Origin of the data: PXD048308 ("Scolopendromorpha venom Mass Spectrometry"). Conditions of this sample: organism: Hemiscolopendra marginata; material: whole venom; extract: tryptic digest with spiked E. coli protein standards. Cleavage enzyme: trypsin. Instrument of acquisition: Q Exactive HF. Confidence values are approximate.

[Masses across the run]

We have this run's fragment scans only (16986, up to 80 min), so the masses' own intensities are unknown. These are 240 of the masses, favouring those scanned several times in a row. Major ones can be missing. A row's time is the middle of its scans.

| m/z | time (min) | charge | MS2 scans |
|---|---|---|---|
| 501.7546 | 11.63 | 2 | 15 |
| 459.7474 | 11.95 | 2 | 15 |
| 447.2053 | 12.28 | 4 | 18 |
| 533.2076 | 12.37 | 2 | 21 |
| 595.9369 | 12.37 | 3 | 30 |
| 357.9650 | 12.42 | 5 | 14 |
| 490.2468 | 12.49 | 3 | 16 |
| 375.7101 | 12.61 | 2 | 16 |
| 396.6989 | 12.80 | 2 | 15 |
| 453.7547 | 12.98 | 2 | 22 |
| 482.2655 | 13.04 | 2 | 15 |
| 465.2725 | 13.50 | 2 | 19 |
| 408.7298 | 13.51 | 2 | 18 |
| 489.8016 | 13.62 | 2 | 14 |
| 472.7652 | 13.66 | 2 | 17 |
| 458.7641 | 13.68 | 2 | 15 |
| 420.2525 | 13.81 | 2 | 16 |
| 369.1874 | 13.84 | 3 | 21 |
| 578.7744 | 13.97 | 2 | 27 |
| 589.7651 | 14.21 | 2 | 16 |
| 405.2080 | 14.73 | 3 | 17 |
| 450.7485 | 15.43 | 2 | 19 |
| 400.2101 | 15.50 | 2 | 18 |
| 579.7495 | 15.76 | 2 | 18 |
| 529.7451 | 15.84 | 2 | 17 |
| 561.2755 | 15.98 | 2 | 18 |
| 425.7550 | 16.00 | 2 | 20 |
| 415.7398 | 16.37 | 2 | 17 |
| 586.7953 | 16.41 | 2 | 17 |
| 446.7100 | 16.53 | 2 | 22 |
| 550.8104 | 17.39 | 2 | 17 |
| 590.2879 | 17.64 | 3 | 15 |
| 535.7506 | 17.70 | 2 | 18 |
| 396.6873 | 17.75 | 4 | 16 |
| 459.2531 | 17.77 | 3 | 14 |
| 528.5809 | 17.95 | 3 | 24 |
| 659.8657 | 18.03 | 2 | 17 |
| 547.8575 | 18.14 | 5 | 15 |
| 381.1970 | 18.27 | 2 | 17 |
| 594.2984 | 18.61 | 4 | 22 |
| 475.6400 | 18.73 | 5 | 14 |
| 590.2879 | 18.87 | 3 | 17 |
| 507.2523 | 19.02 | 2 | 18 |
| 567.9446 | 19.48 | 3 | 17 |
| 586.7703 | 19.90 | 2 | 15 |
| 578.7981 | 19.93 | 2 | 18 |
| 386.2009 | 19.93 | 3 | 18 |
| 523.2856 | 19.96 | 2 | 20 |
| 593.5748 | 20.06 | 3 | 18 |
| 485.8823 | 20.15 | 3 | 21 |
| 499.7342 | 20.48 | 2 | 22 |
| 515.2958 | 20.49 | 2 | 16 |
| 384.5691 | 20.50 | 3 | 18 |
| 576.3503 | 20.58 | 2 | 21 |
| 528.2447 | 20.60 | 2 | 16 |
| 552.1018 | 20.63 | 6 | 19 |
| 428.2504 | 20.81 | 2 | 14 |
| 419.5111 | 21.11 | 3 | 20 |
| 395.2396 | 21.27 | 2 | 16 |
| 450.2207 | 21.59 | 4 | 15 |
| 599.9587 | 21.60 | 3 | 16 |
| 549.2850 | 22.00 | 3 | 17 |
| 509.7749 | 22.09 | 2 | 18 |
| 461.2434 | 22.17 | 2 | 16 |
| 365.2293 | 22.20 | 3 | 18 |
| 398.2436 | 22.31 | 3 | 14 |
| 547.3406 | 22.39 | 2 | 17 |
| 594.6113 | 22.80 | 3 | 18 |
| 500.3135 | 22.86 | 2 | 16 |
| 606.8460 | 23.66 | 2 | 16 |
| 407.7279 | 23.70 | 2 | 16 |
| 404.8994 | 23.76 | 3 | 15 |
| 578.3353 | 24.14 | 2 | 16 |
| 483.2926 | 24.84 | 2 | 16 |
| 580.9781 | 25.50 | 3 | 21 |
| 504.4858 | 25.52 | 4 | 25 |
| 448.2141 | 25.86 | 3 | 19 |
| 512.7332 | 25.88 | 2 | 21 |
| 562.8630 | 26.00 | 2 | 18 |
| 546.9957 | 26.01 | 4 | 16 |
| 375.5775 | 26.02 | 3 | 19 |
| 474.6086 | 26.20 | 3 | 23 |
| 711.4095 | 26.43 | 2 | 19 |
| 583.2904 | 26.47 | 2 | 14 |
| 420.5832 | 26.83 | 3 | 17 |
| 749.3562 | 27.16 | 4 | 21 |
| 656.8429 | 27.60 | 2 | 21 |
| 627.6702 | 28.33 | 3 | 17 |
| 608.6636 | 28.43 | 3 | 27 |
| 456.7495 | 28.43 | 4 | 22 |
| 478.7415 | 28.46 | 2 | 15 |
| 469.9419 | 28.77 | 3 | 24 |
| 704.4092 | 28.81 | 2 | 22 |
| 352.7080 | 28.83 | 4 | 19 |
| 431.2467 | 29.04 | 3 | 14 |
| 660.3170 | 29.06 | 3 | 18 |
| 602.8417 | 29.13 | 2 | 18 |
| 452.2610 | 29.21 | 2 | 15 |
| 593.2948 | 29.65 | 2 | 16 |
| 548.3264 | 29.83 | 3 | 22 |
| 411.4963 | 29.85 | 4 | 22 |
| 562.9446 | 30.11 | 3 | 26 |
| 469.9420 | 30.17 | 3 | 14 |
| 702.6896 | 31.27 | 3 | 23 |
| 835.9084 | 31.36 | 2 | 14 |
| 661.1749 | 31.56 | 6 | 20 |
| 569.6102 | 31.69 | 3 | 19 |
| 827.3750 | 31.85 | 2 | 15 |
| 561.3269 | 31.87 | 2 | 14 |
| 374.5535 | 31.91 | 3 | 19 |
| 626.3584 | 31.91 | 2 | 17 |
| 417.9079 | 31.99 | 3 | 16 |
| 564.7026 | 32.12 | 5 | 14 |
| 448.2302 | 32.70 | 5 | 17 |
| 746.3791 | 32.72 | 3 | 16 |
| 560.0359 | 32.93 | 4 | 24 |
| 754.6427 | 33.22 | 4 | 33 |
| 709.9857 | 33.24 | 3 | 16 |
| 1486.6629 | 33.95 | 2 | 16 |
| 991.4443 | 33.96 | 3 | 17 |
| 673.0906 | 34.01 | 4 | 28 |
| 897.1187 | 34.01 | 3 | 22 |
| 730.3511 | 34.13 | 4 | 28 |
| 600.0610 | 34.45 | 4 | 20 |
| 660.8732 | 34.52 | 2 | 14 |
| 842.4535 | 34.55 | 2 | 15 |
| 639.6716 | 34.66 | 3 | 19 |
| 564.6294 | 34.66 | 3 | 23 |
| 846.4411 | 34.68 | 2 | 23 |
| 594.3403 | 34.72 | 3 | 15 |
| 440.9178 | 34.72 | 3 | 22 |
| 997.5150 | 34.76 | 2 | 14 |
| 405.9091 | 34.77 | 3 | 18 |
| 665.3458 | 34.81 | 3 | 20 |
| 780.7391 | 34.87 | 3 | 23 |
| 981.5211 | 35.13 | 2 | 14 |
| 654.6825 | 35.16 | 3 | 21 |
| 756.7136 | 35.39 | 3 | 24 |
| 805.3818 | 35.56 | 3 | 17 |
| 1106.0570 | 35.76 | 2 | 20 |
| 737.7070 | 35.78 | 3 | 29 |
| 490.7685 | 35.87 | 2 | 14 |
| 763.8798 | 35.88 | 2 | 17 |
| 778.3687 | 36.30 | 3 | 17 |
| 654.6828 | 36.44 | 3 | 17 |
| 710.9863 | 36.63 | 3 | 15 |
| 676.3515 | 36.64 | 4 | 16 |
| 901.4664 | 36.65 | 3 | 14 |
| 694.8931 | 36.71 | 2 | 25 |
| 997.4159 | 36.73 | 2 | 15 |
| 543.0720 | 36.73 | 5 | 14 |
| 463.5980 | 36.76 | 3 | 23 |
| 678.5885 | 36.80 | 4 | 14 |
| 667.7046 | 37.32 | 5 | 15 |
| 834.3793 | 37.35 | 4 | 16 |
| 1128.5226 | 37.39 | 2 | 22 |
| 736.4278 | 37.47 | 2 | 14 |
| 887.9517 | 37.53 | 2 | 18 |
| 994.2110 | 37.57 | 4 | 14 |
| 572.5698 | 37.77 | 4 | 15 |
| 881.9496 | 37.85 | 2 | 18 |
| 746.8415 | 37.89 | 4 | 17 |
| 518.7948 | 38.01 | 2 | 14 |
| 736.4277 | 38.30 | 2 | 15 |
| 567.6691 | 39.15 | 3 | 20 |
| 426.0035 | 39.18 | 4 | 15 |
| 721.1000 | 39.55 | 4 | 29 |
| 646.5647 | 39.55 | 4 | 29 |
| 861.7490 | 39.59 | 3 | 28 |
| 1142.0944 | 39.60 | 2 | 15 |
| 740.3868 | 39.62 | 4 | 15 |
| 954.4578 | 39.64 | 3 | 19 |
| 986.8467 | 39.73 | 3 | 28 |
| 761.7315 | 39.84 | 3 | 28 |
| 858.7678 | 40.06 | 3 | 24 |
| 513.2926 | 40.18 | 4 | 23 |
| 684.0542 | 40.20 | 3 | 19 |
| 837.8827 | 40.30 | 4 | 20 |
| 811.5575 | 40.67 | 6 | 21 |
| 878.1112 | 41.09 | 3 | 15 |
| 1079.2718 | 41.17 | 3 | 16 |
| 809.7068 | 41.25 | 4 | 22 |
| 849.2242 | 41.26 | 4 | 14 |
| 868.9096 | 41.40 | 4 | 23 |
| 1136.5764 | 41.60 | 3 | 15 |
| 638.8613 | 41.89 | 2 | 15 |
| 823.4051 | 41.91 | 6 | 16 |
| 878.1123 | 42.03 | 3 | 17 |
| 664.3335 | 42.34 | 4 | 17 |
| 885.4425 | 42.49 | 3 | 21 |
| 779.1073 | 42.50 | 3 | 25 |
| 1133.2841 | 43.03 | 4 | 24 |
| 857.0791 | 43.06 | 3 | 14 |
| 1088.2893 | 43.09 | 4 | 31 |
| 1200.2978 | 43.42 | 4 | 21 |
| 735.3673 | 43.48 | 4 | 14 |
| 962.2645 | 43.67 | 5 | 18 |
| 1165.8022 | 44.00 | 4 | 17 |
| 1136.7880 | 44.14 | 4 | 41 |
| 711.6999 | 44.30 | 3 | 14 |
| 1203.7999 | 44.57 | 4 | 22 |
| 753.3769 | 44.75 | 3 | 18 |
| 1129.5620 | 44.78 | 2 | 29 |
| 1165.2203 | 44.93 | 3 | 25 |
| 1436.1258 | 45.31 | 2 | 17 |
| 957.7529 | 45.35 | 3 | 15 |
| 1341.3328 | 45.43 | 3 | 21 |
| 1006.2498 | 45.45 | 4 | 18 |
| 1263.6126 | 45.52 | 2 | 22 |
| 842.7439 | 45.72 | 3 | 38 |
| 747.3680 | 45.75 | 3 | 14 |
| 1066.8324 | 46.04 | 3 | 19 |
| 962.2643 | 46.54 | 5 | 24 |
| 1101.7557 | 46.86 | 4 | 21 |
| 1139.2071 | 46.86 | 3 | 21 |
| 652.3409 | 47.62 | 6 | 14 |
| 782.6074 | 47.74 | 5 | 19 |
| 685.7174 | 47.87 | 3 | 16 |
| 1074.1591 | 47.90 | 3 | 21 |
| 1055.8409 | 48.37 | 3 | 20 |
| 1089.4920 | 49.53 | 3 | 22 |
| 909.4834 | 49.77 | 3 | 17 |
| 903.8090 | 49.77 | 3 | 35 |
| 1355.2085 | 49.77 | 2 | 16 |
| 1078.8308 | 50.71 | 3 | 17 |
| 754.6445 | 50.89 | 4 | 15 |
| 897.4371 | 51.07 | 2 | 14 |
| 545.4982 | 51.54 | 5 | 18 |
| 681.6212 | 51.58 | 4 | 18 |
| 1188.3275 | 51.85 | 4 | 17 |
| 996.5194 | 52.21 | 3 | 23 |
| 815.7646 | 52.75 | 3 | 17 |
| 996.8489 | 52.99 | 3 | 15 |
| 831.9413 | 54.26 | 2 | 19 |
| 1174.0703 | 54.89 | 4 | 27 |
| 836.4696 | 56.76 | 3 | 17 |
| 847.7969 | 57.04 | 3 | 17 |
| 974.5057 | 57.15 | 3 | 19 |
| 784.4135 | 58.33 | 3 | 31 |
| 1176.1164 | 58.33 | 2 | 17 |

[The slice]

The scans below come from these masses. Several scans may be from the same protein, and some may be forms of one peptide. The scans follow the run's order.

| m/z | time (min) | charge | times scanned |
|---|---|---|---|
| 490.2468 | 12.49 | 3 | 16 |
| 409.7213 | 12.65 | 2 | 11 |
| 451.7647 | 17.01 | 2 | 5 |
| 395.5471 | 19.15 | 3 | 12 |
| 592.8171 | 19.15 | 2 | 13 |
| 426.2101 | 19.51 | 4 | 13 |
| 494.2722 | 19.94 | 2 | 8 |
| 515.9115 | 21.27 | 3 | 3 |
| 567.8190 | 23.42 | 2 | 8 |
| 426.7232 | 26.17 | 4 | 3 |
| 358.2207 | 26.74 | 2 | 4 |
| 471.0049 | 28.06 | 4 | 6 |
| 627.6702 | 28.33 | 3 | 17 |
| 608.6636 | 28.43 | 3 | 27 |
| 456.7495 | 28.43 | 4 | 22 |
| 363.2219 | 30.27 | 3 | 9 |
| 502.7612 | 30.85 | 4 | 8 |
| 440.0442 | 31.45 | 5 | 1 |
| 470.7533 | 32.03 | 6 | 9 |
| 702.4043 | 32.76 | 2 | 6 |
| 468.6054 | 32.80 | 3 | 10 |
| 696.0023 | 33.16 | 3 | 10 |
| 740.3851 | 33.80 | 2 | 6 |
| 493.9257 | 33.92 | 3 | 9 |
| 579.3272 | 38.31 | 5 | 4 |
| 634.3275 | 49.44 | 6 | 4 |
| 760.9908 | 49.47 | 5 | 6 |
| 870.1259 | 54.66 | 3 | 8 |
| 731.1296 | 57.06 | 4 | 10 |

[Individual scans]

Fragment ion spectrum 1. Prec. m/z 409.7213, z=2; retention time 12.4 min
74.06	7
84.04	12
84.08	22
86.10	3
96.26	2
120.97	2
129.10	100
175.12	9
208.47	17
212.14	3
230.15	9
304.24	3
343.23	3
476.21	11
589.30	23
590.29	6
ID: TKLGDER, 95%
Peaks accounted for:
589.30 → y5
84.08 → imm(K-NH3)
84.04 → imm(E-H2O)
476.21 → y4
230.15 → b2
175.12 → y1
74.06 → a1
212.14 → b2-H2O
343.23 → b3
86.10 → imm(L/I)

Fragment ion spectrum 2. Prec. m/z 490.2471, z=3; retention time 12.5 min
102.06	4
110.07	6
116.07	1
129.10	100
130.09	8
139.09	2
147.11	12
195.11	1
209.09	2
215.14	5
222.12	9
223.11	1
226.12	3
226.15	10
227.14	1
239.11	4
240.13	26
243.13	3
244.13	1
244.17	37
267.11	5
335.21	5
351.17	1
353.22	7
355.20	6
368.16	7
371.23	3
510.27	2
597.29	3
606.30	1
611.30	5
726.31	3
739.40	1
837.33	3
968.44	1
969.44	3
ID: EKIEDDKTHEPK, 99%
Peaks accounted for:
129.10 → y1-H2O
244.17 → y2
240.13 → b2-H2O
147.11 → y1
226.15 → y2-H2O
130.09 → y1-NH3
353.22 → b3-H2O
368.16 → int. THE
355.20 → y3-H2O
110.07 → imm(H)
267.11 → int. HE
611.30 → y5
215.14 → int. IE-CO
239.11 → int. TH
102.06 → a1
597.29 → b5-H2O
371.23 → b3
243.13 → int. IE
969.44 → y8
510.27 → y4
227.14 → y2-NH3
606.30 → y10++
739.40 → y6

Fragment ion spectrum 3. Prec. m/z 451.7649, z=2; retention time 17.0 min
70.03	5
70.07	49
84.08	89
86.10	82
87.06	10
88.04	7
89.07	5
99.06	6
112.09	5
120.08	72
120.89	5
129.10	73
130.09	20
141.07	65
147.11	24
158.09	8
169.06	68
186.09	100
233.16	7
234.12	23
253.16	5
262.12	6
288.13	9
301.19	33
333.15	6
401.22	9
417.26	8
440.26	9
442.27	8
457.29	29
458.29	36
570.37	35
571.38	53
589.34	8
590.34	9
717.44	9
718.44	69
ID: ANFIRPGK, 99%
Peaks accounted for:
186.09 → b2
84.08 → imm(K-NH3)
86.10 → imm(L/I)
129.10 → y1-H2O
120.08 → imm(F)
169.06 → b2-NH3
70.07 → imm(P)
570.37 → y5
301.19 → y3
457.29 → y4
147.11 → y1
234.12 → int. NF-CO
130.09 → y1-NH3
87.06 → imm(N)
440.26 → y4-NH3
717.44 → y6
417.26 → int. FIR
158.09 → a2
262.12 → int. NF
333.15 → b3
112.09 → imm(R-NH3)

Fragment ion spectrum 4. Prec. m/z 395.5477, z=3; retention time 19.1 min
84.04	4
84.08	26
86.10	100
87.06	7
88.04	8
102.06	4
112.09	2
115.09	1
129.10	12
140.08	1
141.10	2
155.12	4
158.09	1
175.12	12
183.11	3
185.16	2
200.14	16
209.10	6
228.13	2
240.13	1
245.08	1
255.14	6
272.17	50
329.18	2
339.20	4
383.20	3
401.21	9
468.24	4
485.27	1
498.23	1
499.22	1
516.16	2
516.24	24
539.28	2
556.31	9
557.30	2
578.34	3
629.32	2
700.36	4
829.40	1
ID: NIKEAIDEPR, 99%
Peaks accounted for:
86.10 → imm(L/I)
272.17 → y2
84.08 → imm(K-NH3)
516.24 → y4
200.14 → a2
175.12 → y1
401.21 → y3
556.31 → b5
88.04 → imm(D)
87.06 → a1
255.14 → y2-NH3
102.06 → imm(E)
84.04 → imm(E-H2O)
468.24 → b4-NH3
339.20 → b3-NH3
700.36 → y6
383.20 → y3-H2O
329.18 → int. KEA
539.28 → b5-NH3
228.13 → b2
629.32 → y5
112.09 → imm(R-NH3)
829.40 → y7
485.27 → b4
498.23 → y4-H2O
158.09 → y1-NH3
245.08 → int. DE

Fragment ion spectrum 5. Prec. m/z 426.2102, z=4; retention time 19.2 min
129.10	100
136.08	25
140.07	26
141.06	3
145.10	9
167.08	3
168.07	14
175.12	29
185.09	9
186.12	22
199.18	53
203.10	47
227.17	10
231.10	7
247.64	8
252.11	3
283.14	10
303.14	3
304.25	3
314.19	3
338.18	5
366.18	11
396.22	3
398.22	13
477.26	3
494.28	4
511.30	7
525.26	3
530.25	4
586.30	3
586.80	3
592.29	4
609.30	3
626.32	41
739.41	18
ID: TEDGKLTANYDYRR, 90%
Peaks accounted for:
203.10 → a2
175.12 → y1
136.08 → imm(Y)
247.64 → y3++
231.10 → b2
494.28 → y3
592.29 → y4-NH3
477.26 → y3-NH3
314.19 → y2-NH3
586.30 → y9++
609.30 → y4

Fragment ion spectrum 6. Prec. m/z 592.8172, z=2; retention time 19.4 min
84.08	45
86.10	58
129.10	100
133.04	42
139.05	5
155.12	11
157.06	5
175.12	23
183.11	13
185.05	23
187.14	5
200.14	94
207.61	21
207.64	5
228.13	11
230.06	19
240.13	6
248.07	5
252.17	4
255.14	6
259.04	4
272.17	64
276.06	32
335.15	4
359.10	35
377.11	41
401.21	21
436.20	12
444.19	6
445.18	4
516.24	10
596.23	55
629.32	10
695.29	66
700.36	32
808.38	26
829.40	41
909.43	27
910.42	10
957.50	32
Same neutral mass as scan 4, at another charge and at about the same time. Shared peaks include that scan's b2, y1, y2, y3, y4, y5, y6 and y7.
ID: NIKEAIDEPR, 99%
Peaks accounted for:
200.14 → a2
272.17 → y2
86.10 → imm(L/I)
84.08 → imm(K-NH3)
829.40 → y7
957.50 → y8
700.36 → y6
175.12 → y1
401.21 → y3
228.13 → b2
516.24 → y4
629.32 → y5
255.14 → y2-NH3

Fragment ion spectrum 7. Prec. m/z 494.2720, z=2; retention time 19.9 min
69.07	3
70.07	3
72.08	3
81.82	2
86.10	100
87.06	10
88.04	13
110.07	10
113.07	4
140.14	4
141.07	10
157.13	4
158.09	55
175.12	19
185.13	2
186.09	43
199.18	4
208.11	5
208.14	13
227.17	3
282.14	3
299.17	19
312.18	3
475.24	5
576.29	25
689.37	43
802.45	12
ID: NAILTYHR, 99%
Peaks accounted for:
86.10 → imm(L/I)
158.09 → a2
689.37 → y5
186.09 → b2
576.29 → y4
299.17 → b3
175.12 → y1
802.45 → y6
87.06 → a1
110.07 → imm(H)
475.24 → y3
157.13 → int. AI-CO
199.18 → int. IL-CO
282.14 → b3-NH3
227.17 → int. IL
312.18 → y2
185.13 → int. AI

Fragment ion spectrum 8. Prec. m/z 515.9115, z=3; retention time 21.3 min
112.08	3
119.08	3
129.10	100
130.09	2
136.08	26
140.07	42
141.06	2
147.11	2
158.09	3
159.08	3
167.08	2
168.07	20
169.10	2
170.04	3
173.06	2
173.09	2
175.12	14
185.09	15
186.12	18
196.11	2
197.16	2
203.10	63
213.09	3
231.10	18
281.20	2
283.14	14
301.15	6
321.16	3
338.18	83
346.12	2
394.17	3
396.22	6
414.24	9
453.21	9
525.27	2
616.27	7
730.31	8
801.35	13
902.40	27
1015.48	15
Relative to scan 5, the neutral mass is about 156.10 Da lighter. Shared peaks include that scan's b2 and y1. Moved by the same mass: that scan's y3 to 338.18 (y2 here), y4 to 453.21 (y3 here).
ID: TEDGKLTANYDYR, 99%
Peaks accounted for:
338.18 → y2
203.10 → a2
902.40 → y7
136.08 → imm(Y)
186.12 → int. GK
231.10 → b2
1015.48 → y8
175.12 → y1
801.35 → y6
453.21 → y3
414.24 → int. DGKL
730.31 → y5
616.27 → y4
301.15 → int. DGK
158.09 → y1-NH3
321.16 → y2-NH3
213.09 → b2-H2O
173.09 → int. TA
346.12 → b3
173.06 → int. DG

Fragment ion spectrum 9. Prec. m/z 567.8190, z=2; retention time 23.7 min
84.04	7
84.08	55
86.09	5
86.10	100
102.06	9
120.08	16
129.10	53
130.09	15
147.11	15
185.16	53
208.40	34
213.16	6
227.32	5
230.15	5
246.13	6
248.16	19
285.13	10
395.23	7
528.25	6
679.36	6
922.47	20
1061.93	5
ID: VLDKFHFTK, 99%
Peaks accounted for:
86.10 → imm(L/I)
84.08 → imm(K-NH3)
129.10 → y1-H2O
185.16 → a2
922.47 → y7
248.16 → y2
120.08 → imm(F)
147.11 → y1
130.09 → y1-NH3
285.13 → int. FH
395.23 → y3
213.16 → b2
679.36 → y5
230.15 → y2-H2O

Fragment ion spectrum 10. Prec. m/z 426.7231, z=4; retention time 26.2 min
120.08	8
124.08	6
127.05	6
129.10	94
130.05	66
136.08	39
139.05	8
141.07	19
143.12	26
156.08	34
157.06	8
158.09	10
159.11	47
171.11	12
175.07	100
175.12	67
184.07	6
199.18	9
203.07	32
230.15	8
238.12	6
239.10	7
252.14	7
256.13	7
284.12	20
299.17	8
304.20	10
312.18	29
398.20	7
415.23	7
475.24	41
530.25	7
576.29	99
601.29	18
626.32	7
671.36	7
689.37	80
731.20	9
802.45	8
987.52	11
Compared with scan 7, the neutral mass is about 716.33 Da heavier. Shared peaks include scan 7's y1, y2, y3, y4, y5 and y6.
ID: DSVADTKNAILTYHR, 99%
Peaks accounted for:
175.07 → a2
576.29 → y4
689.37 → y5
175.12 → y1
475.24 → y3
136.08 → imm(Y)
203.07 → b2
312.18 → y2
143.12 → int. VA-CO
284.12 → b3-H2O
171.11 → int. VA
158.09 → y1-NH3
230.15 → int. TK
299.17 → int. NAI
802.45 → y6
415.23 → int. TKNA
671.36 → y5-H2O

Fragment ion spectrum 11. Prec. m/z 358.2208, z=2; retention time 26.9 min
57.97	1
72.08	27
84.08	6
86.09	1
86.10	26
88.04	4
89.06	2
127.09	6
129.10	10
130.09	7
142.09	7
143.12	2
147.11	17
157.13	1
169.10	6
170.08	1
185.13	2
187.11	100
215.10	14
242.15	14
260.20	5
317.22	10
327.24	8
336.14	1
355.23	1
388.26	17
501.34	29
ID: DVLAGLK, 99%
Peaks accounted for:
187.11 → a2
501.34 → y5
72.08 → imm(V)
86.10 → imm(L/I)
147.11 → y1
388.26 → y4
242.15 → int. LAG
215.10 → b2
129.10 → y1-H2O
317.22 → y3
130.09 → y1-NH3
84.08 → imm(K-NH3)
260.20 → y2
88.04 → a1
185.13 → int. LA
157.13 → int. LA-CO
355.23 → int. LAGL

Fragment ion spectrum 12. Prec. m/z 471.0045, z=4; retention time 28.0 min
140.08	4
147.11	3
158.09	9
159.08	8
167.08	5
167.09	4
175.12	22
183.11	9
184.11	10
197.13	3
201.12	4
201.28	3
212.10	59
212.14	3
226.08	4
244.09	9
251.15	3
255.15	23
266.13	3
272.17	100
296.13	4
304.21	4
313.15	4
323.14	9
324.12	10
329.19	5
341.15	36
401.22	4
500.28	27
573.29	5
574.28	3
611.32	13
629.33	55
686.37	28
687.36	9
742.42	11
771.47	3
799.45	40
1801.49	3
ID: LHH(cam)QLIPNEIEVEPR, 55%; else (cam)-LHHQLIPNEIEVEPR, 10%; else LH(cam)HQLIPNEIEVEPR, 5%
Peaks accounted for, taking the likeliest candidate:
272.17 → y2
212.10 → int. PN
629.33 → y5
799.45 → b6
341.15 → int. PNE
686.37 → b5
500.28 → y4
255.15 → y2-NH3
175.12 → y1
611.32 → y5-H2O
742.42 → y6
184.11 → int. PN-CO
158.09 → y1-NH3
244.09 → int. NE
573.29 → b4
226.08 → int. NE-H2O
401.22 → y3
771.47 → a6
251.15 → b2

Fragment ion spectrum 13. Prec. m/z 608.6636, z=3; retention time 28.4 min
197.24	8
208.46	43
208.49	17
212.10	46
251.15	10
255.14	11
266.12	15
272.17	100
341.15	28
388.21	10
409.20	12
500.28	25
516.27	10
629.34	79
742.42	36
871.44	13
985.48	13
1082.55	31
ID: LHHQLIPNEIEVEPR, 99%
Peaks accounted for:
272.17 → y2
629.34 → y5
212.10 → int. PN
742.42 → y6
1082.55 → y9
341.15 → int. PNE
500.28 → y4
266.12 → int. HQ
985.48 → y8
871.44 → y7
255.14 → y2-NH3
516.27 → b4
251.15 → b2
388.21 → b3

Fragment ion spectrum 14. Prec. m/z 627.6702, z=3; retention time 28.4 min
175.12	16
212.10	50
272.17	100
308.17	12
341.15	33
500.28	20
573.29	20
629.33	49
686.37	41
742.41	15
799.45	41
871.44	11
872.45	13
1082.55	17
Against scan 13, this peptide measures about 57.02 Da heavier. Recurring here: that scan's y2, y4, y5, y6, y7 and y9. Moved by the same mass: that scan's b2 to 308.17, b4 to 573.29.
ID: (cam)-LHHQLIPNEIEVEPR, 65%; else LH(cam)HQLIPNEIEVEPR, 10%
Peaks accounted for, taking the likeliest candidate:
272.17 → y2
212.10 → int. PN
629.33 → y5
686.37 → b5
799.45 → b6
341.15 → int. PNE
573.29 → b4
500.28 → y4
1082.55 → y9
175.12 → y1
742.41 → y6
308.17 → b2
871.44 → y7

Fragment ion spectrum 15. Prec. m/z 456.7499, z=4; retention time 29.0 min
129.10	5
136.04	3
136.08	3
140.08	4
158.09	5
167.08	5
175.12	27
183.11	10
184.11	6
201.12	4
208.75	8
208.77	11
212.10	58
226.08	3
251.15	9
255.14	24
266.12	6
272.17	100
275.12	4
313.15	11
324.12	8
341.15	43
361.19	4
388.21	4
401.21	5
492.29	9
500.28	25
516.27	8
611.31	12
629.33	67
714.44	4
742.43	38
Same neutral mass as scan 13, in a different charge state. Recurring here: scan 13's b2, b3, b4, y2, y4 and y5.
ID: LHHQLIPNEIEVEPR, 99%
Peaks accounted for:
272.17 → y2
629.33 → y5
212.10 → int. PN
341.15 → int. PNE
742.43 → b6
175.12 → y1
500.28 → y4
255.14 → y2-NH3
611.31 → y5-H2O
492.29 → int. HQLI
251.15 → b2
516.27 → b4
266.12 → int. HQ
184.11 → int. PN-CO
158.09 → y1-NH3
401.21 → y3
388.21 → b3
714.44 → a6
275.12 → int. HH

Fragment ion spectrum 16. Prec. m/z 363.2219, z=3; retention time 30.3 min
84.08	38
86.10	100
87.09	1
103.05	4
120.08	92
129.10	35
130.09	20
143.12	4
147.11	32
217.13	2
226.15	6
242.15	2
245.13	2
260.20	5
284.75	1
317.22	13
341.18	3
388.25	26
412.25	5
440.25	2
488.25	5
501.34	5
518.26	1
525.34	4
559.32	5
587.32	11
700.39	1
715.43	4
Relative to scan 11, this peptide measures about 372.22 Da heavier. Shared peaks include scan 11's y1, y2, y3, y4 and y5. Moved by the same mass: scan 11's b2 to 587.32 (b5 here).
ID: FPKDVLAGLK, 99%
Peaks accounted for:
86.10 → imm(L/I)
120.08 → imm(F)
84.08 → imm(K-NH3)
129.10 → y1-H2O
147.11 → y1
388.25 → y4
130.09 → y1-NH3
317.22 → y3
587.32 → b5
226.15 → int. PK
488.25 → b4
260.20 → y2
559.32 → a5
501.34 → y5
715.43 → y7
341.18 → int. PKD
242.15 → int. LAG
245.13 → b2
440.25 → int. PKDV
217.13 → a2

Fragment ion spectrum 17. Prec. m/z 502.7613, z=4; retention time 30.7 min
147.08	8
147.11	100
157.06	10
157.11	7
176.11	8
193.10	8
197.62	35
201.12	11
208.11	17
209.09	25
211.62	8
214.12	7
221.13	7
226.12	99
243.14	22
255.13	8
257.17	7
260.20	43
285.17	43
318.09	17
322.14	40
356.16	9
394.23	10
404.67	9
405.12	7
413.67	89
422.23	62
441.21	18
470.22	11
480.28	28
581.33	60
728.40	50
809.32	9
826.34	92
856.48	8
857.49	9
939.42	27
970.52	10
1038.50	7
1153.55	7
ID: RQHSSDDIVNKFTGYLK, 75%
Peaks accounted for:
147.11 → y1
826.34 → b7
413.67 → b7++
422.23 → b3
581.33 → y5
728.40 → y6
260.20 → y2
285.17 → b2
322.14 → int. TGY
480.28 → y4
939.42 → b8
243.14 → int. NK
318.09 → int. SDD
470.22 → b8++
394.23 → a3
809.32 → b7-NH3
404.67 → b7-H2O++
356.16 → b6++
857.49 → y7 iso1
856.48 → y7
211.62 → b3++
255.13 → b4++
405.12 → int. SSDD
257.17 → a2
1038.50 → b9

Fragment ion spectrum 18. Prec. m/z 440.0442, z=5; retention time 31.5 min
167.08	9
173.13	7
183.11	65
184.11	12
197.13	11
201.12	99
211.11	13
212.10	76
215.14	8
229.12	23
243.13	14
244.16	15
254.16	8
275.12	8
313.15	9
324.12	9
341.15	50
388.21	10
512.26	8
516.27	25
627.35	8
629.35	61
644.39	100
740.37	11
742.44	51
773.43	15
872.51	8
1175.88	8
Compared with scan 15, this peptide measures about 372.21 Da heavier. Recurring here: scan 15's b3, b4 and b6. Shifted by that mass: that scan's y2 to 644.39 (y5 here), y3 to 773.43 (y6 here), y4 to 872.51 (y7 here).
ID: LHHQLIPNEIEVEPRFPK, 90%
Peaks accounted for:
644.39 → y5
629.35 → b5
742.44 → b6
341.15 → int. PNE
516.27 → b4
244.16 → y2
773.43 → y6
388.21 → b3
872.51 → y7
627.35 → y5-NH3

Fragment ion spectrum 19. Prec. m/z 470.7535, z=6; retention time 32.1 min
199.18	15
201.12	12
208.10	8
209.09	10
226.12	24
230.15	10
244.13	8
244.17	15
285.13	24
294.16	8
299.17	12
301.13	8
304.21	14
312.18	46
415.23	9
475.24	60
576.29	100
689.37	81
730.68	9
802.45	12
Compared with scan 10, the neutral mass is about 1115.61 Da heavier. The peaks in common include scan 10's y2, y3, y4, y5 and y6.
ID: VLDKFHFTKDSVADTKNAILTYHR, 60%
Peaks accounted for:
576.29 → y4
689.37 → y5
475.24 → y3
312.18 → y2
285.13 → int. FH
299.17 → int. NAI
802.45 → y6
230.15 → int. TK
415.23 → int. TKNA
244.13 → int. DK
301.13 → int. YH

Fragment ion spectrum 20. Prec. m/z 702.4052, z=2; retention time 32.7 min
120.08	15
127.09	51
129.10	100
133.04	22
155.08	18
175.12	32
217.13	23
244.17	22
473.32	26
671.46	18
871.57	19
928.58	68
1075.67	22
ID: SSGPFGSLVVGIKR, 90%
Peaks accounted for:
928.58 → y9
127.09 → int. GP-CO
175.12 → y1
473.32 → y4
1075.67 → y10
871.57 → y8
671.46 → y6
155.08 → int. GP
120.08 → imm(F)

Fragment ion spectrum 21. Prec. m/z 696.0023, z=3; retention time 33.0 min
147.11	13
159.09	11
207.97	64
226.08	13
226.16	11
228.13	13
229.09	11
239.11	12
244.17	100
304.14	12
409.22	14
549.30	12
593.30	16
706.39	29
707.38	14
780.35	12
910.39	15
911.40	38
ID: SPHTGIILNNEMDDFSAPK, 90%
Peaks accounted for:
244.17 → y2
706.39 → b7
593.30 → b6
910.39 → y8
409.22 → int. HTGI
147.11 → y1
228.13 → int. LN
549.30 → y5
239.11 → int. HT
304.14 → b3-H2O
226.16 → y2-H2O
229.09 → int. NN

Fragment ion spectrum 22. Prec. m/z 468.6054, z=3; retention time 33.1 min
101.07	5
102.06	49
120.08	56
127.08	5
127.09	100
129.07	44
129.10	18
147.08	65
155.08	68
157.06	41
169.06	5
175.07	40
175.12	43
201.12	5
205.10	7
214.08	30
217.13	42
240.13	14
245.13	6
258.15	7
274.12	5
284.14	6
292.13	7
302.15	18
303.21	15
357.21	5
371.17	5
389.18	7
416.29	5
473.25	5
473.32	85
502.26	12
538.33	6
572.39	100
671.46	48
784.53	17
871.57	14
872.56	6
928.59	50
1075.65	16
Same neutral mass as scan 20, in a different charge state and at about the same time. Recurring here: scan 20's y1, y4, y6, y8, y9 and y10.
ID: SSGPFGSLVVGIKR, 99%
Peaks accounted for:
127.09 → int. GP-CO
572.39 → y5
473.32 → y4
155.08 → int. GP
147.08 → a2
120.08 → imm(F)
928.59 → y9
671.46 → y6
175.12 → y1
217.13 → int. PF-CO
157.06 → b2-H2O
175.07 → b2
214.08 → b3-H2O
302.15 → int. GPF
784.53 → y7
1075.65 → y10
303.21 → y2
871.57 → y8
240.13 → int. GSL-H2O
502.26 → int. PFGSL
389.18 → int. SGPF
205.10 → int. FG
292.13 → int. FGS
258.15 → int. GSL
538.33 → y10++
245.13 → int. PF
357.21 → int. GSLV
201.12 → int. SL
416.29 → y3
274.12 → int. FGS-H2O

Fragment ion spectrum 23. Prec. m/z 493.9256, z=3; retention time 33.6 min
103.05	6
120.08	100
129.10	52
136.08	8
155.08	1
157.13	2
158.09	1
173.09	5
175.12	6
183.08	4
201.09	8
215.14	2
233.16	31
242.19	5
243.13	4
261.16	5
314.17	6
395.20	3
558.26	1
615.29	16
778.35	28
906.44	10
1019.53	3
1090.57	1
ID: FLEALKYGYGYR, 99%
Peaks accounted for:
120.08 → imm(F)
233.16 → a2
778.35 → y6
615.29 → y5
906.44 → y7
201.09 → int. EA
136.08 → imm(Y)
314.17 → int. LEA
175.12 → y1
261.16 → b2
173.09 → int. EA-CO
242.19 → int. LK
243.13 → int. LE
183.08 → int. EA-H2O
1019.53 → y8
395.20 → y3
215.14 → int. LE-CO
1090.57 → y9
158.09 → y1-NH3
558.26 → y4

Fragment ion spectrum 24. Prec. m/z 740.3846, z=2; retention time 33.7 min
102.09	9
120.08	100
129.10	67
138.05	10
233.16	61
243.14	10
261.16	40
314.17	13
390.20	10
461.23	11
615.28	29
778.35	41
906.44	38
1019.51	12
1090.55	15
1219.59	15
Same neutral mass as scan 23, in a different charge state and at about the same time. Shared peaks include scan 23's b2, y5, y6, y7, y8 and y9.
ID: FLEALKYGYGYR, 99%
Peaks accounted for:
120.08 → imm(F)
233.16 → a2
778.35 → y6
261.16 → b2
906.44 → y7
615.28 → y5
1090.55 → y9
1219.59 → y10
314.17 → int. LEA
1019.51 → y8
461.23 → b4
390.20 → b3

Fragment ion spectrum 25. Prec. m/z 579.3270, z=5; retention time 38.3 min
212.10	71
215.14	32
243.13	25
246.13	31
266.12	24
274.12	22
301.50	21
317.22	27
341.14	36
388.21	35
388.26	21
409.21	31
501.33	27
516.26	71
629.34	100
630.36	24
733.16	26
Compared with scan 18, the neutral mass is about 696.41 Da heavier. The peaks in common include scan 18's b3, b4 and b5.
ID: LHHQLIPNEIEVEPRFPKDVLAGLK, 60%
Peaks accounted for:
629.34 → b5
516.26 → b4
341.14 → int. PNE
388.21 → b3
501.33 → y5
317.22 → y3
388.26 → y4

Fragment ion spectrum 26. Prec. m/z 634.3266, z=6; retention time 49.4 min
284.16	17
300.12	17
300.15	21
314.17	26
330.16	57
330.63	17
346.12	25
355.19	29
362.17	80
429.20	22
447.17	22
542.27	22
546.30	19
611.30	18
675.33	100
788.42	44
ID: FVDLAEIISELTSEEVISQTKEKIEDDKTHEPK, 60%
Peaks accounted for:
675.33 → b6
362.17 → b3
788.42 → b7
355.19 → y3-H2O
314.17 → int. LAE
346.12 → int. SEE
429.20 → int. DLAE
447.17 → int. TSEE
300.15 → int. DLA
546.30 → b5

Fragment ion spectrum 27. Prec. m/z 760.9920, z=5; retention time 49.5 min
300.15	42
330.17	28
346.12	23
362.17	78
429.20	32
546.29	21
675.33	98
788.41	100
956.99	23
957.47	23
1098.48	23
ID: FVDLAEIISELTSEEVISQTKEKIEDDKTHEPK, 60%
Peaks accounted for:
788.41 → b7
675.33 → b6
362.17 → b3
300.15 → int. DLA
429.20 → int. DLAE
330.17 → int. ISE
956.99 → y16++
346.12 → int. SEE
546.29 → b5

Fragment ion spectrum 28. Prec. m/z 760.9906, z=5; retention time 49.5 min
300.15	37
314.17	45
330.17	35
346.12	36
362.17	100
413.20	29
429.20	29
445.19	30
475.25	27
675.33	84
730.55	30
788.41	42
ID: FVDLAEIISELTSEEVISQTKEKIEDDKTHEPK, 60%
Peaks accounted for:
362.17 → b3
675.33 → b6
314.17 → int. LAE
788.41 → b7
346.12 → int. SEE
330.17 → int. ISE
429.20 → int. DLAE
475.25 → b4

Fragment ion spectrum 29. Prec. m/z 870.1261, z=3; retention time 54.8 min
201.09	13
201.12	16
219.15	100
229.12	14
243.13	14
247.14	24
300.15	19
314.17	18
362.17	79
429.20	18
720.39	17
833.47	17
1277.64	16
ID: FVDLAEIISELTSEEVISQTKEK, 60%
Peaks accounted for:
219.15 → a2
362.17 → b3
247.14 → b2
300.15 → int. DLA
314.17 → int. LAE
429.20 → int. DLAE
720.39 → y6
833.47 → y7
201.12 → int. IS
1277.64 → y11
229.12 → int. DL
243.13 → int. EI
201.09 → int. AE

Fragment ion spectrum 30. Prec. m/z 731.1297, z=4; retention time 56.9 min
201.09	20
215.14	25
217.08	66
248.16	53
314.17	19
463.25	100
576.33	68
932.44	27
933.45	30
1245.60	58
ID: LGDERFVDLAEIISELTSEEVISQTK, 60%
Peaks accounted for:
463.25 → y4
576.33 → y5
217.08 → int. SE
1245.60 → b11
248.16 → y2
933.45 → b8 iso1
932.44 → b8
215.14 → int. LT
201.09 → int. AE
314.17 → int. LAE

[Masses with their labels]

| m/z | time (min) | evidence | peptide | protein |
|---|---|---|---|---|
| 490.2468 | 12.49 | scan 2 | EKIEDDKTHEPK | Scol-GGT (A0A646QER6) |
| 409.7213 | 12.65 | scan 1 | TKLGDER | Scol-GGT (A0A646QER6) |
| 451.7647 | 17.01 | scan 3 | ANFIRPGK | Scol-GGT (A0A646QER6) |
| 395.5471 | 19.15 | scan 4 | NIKEAIDEPR | Scol-GGT (A0A646QER6) |
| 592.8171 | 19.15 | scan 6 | NIKEAIDEPR | Scol-GGT (A0A646QER6) |
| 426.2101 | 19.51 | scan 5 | TEDGKLTANYDYRR | Scol-GGT (A0A646QER6) |
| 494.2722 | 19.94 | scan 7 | NAILTYHR | Scol-GGT (A0A646QER6) |
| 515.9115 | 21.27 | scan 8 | TEDGKLTANYDYR | Scol-GGT (A0A646QER6) |
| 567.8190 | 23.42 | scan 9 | VLDKFHFTK | Scol-GGT (A0A646QER6) |
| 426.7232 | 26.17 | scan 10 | DSVADTKNAILTYHR | Scol-GGT (A0A646QER6) |
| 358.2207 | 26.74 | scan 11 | DVLAGLK | Scol-GGT (A0A646QER6) |
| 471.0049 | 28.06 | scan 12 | LHH(cam)QLIPNEIEVEPR (uncertain) | Scol-GGT (A0A646QER6), if the peptide is right |
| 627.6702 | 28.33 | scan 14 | (cam)-LHHQLIPNEIEVEPR (uncertain) | Scol-GGT (A0A646QER6), if the peptide is right |
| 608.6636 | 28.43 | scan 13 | LHHQLIPNEIEVEPR | Scol-GGT (A0A646QER6) |
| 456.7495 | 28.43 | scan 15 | LHHQLIPNEIEVEPR | Scol-GGT (A0A646QER6) |
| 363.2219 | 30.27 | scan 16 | FPKDVLAGLK | Scol-GGT (A0A646QER6) |
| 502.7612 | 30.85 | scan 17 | RQHSSDDIVNKFTGYLK (uncertain) | - |
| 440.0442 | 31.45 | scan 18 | LHHQLIPNEIEVEPRFPK | Scol-GGT (A0A646QER6) |
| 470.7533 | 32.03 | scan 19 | VLDKFHFTKDSVADTKNAILTYHR (uncertain) | Scol-GGT (A0A646QER6), if the peptide is right |
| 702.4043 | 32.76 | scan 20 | SSGPFGSLVVGIKR | Scol-GGT (A0A646QER6) |
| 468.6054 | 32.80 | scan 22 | SSGPFGSLVVGIKR | Scol-GGT (A0A646QER6) |
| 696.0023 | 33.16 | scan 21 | SPHTGIILNNEMDDFSAPK | Scol-GGT (A0A646QER6) |
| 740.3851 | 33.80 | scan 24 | FLEALKYGYGYR | Scol-GGT (A0A646QER6) |
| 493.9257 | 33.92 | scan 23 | FLEALKYGYGYR | Scol-GGT (A0A646QER6) |
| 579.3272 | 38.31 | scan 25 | LHHQLIPNEIEVEPRFPKDVLAGLK (uncertain) | Scol-GGT (A0A646QER6), if the peptide is right |
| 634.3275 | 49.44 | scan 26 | FVDLAEIISELTSEEVISQTKEKIEDDKTHEPK (uncertain) | Scol-GGT (A0A646QER6), if the peptide is right |
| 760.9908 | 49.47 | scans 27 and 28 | FVDLAEIISELTSEEVISQTKEKIEDDKTHEPK (uncertain) | Scol-GGT (A0A646QER6), if the peptide is right |
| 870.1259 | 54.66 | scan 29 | FVDLAEIISELTSEEVISQTKEK (uncertain) | Scol-GGT (A0A646QER6), if the peptide is right |
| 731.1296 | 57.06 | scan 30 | LGDERFVDLAEIISELTSEEVISQTK (uncertain) | Scol-GGT (A0A646QER6), if the peptide is right |

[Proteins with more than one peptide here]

- Scans 1, 2, 3, 4, 5, 6, 7, 8, 9, 10, 11, 13, 15, 16, 18, 20, 21, 22, 23 and 24: 16 peptides of Scol-GGT (A0A646QER6, Hemiscolopendra marginata). These scans cover residues 295-337, 359-370, 412-430, 442-449, 496-530 and 538-565 of its 573 residues. Scans 12, 14, 19, 25, 26, 27, 28, 29 and 30 may belong here too.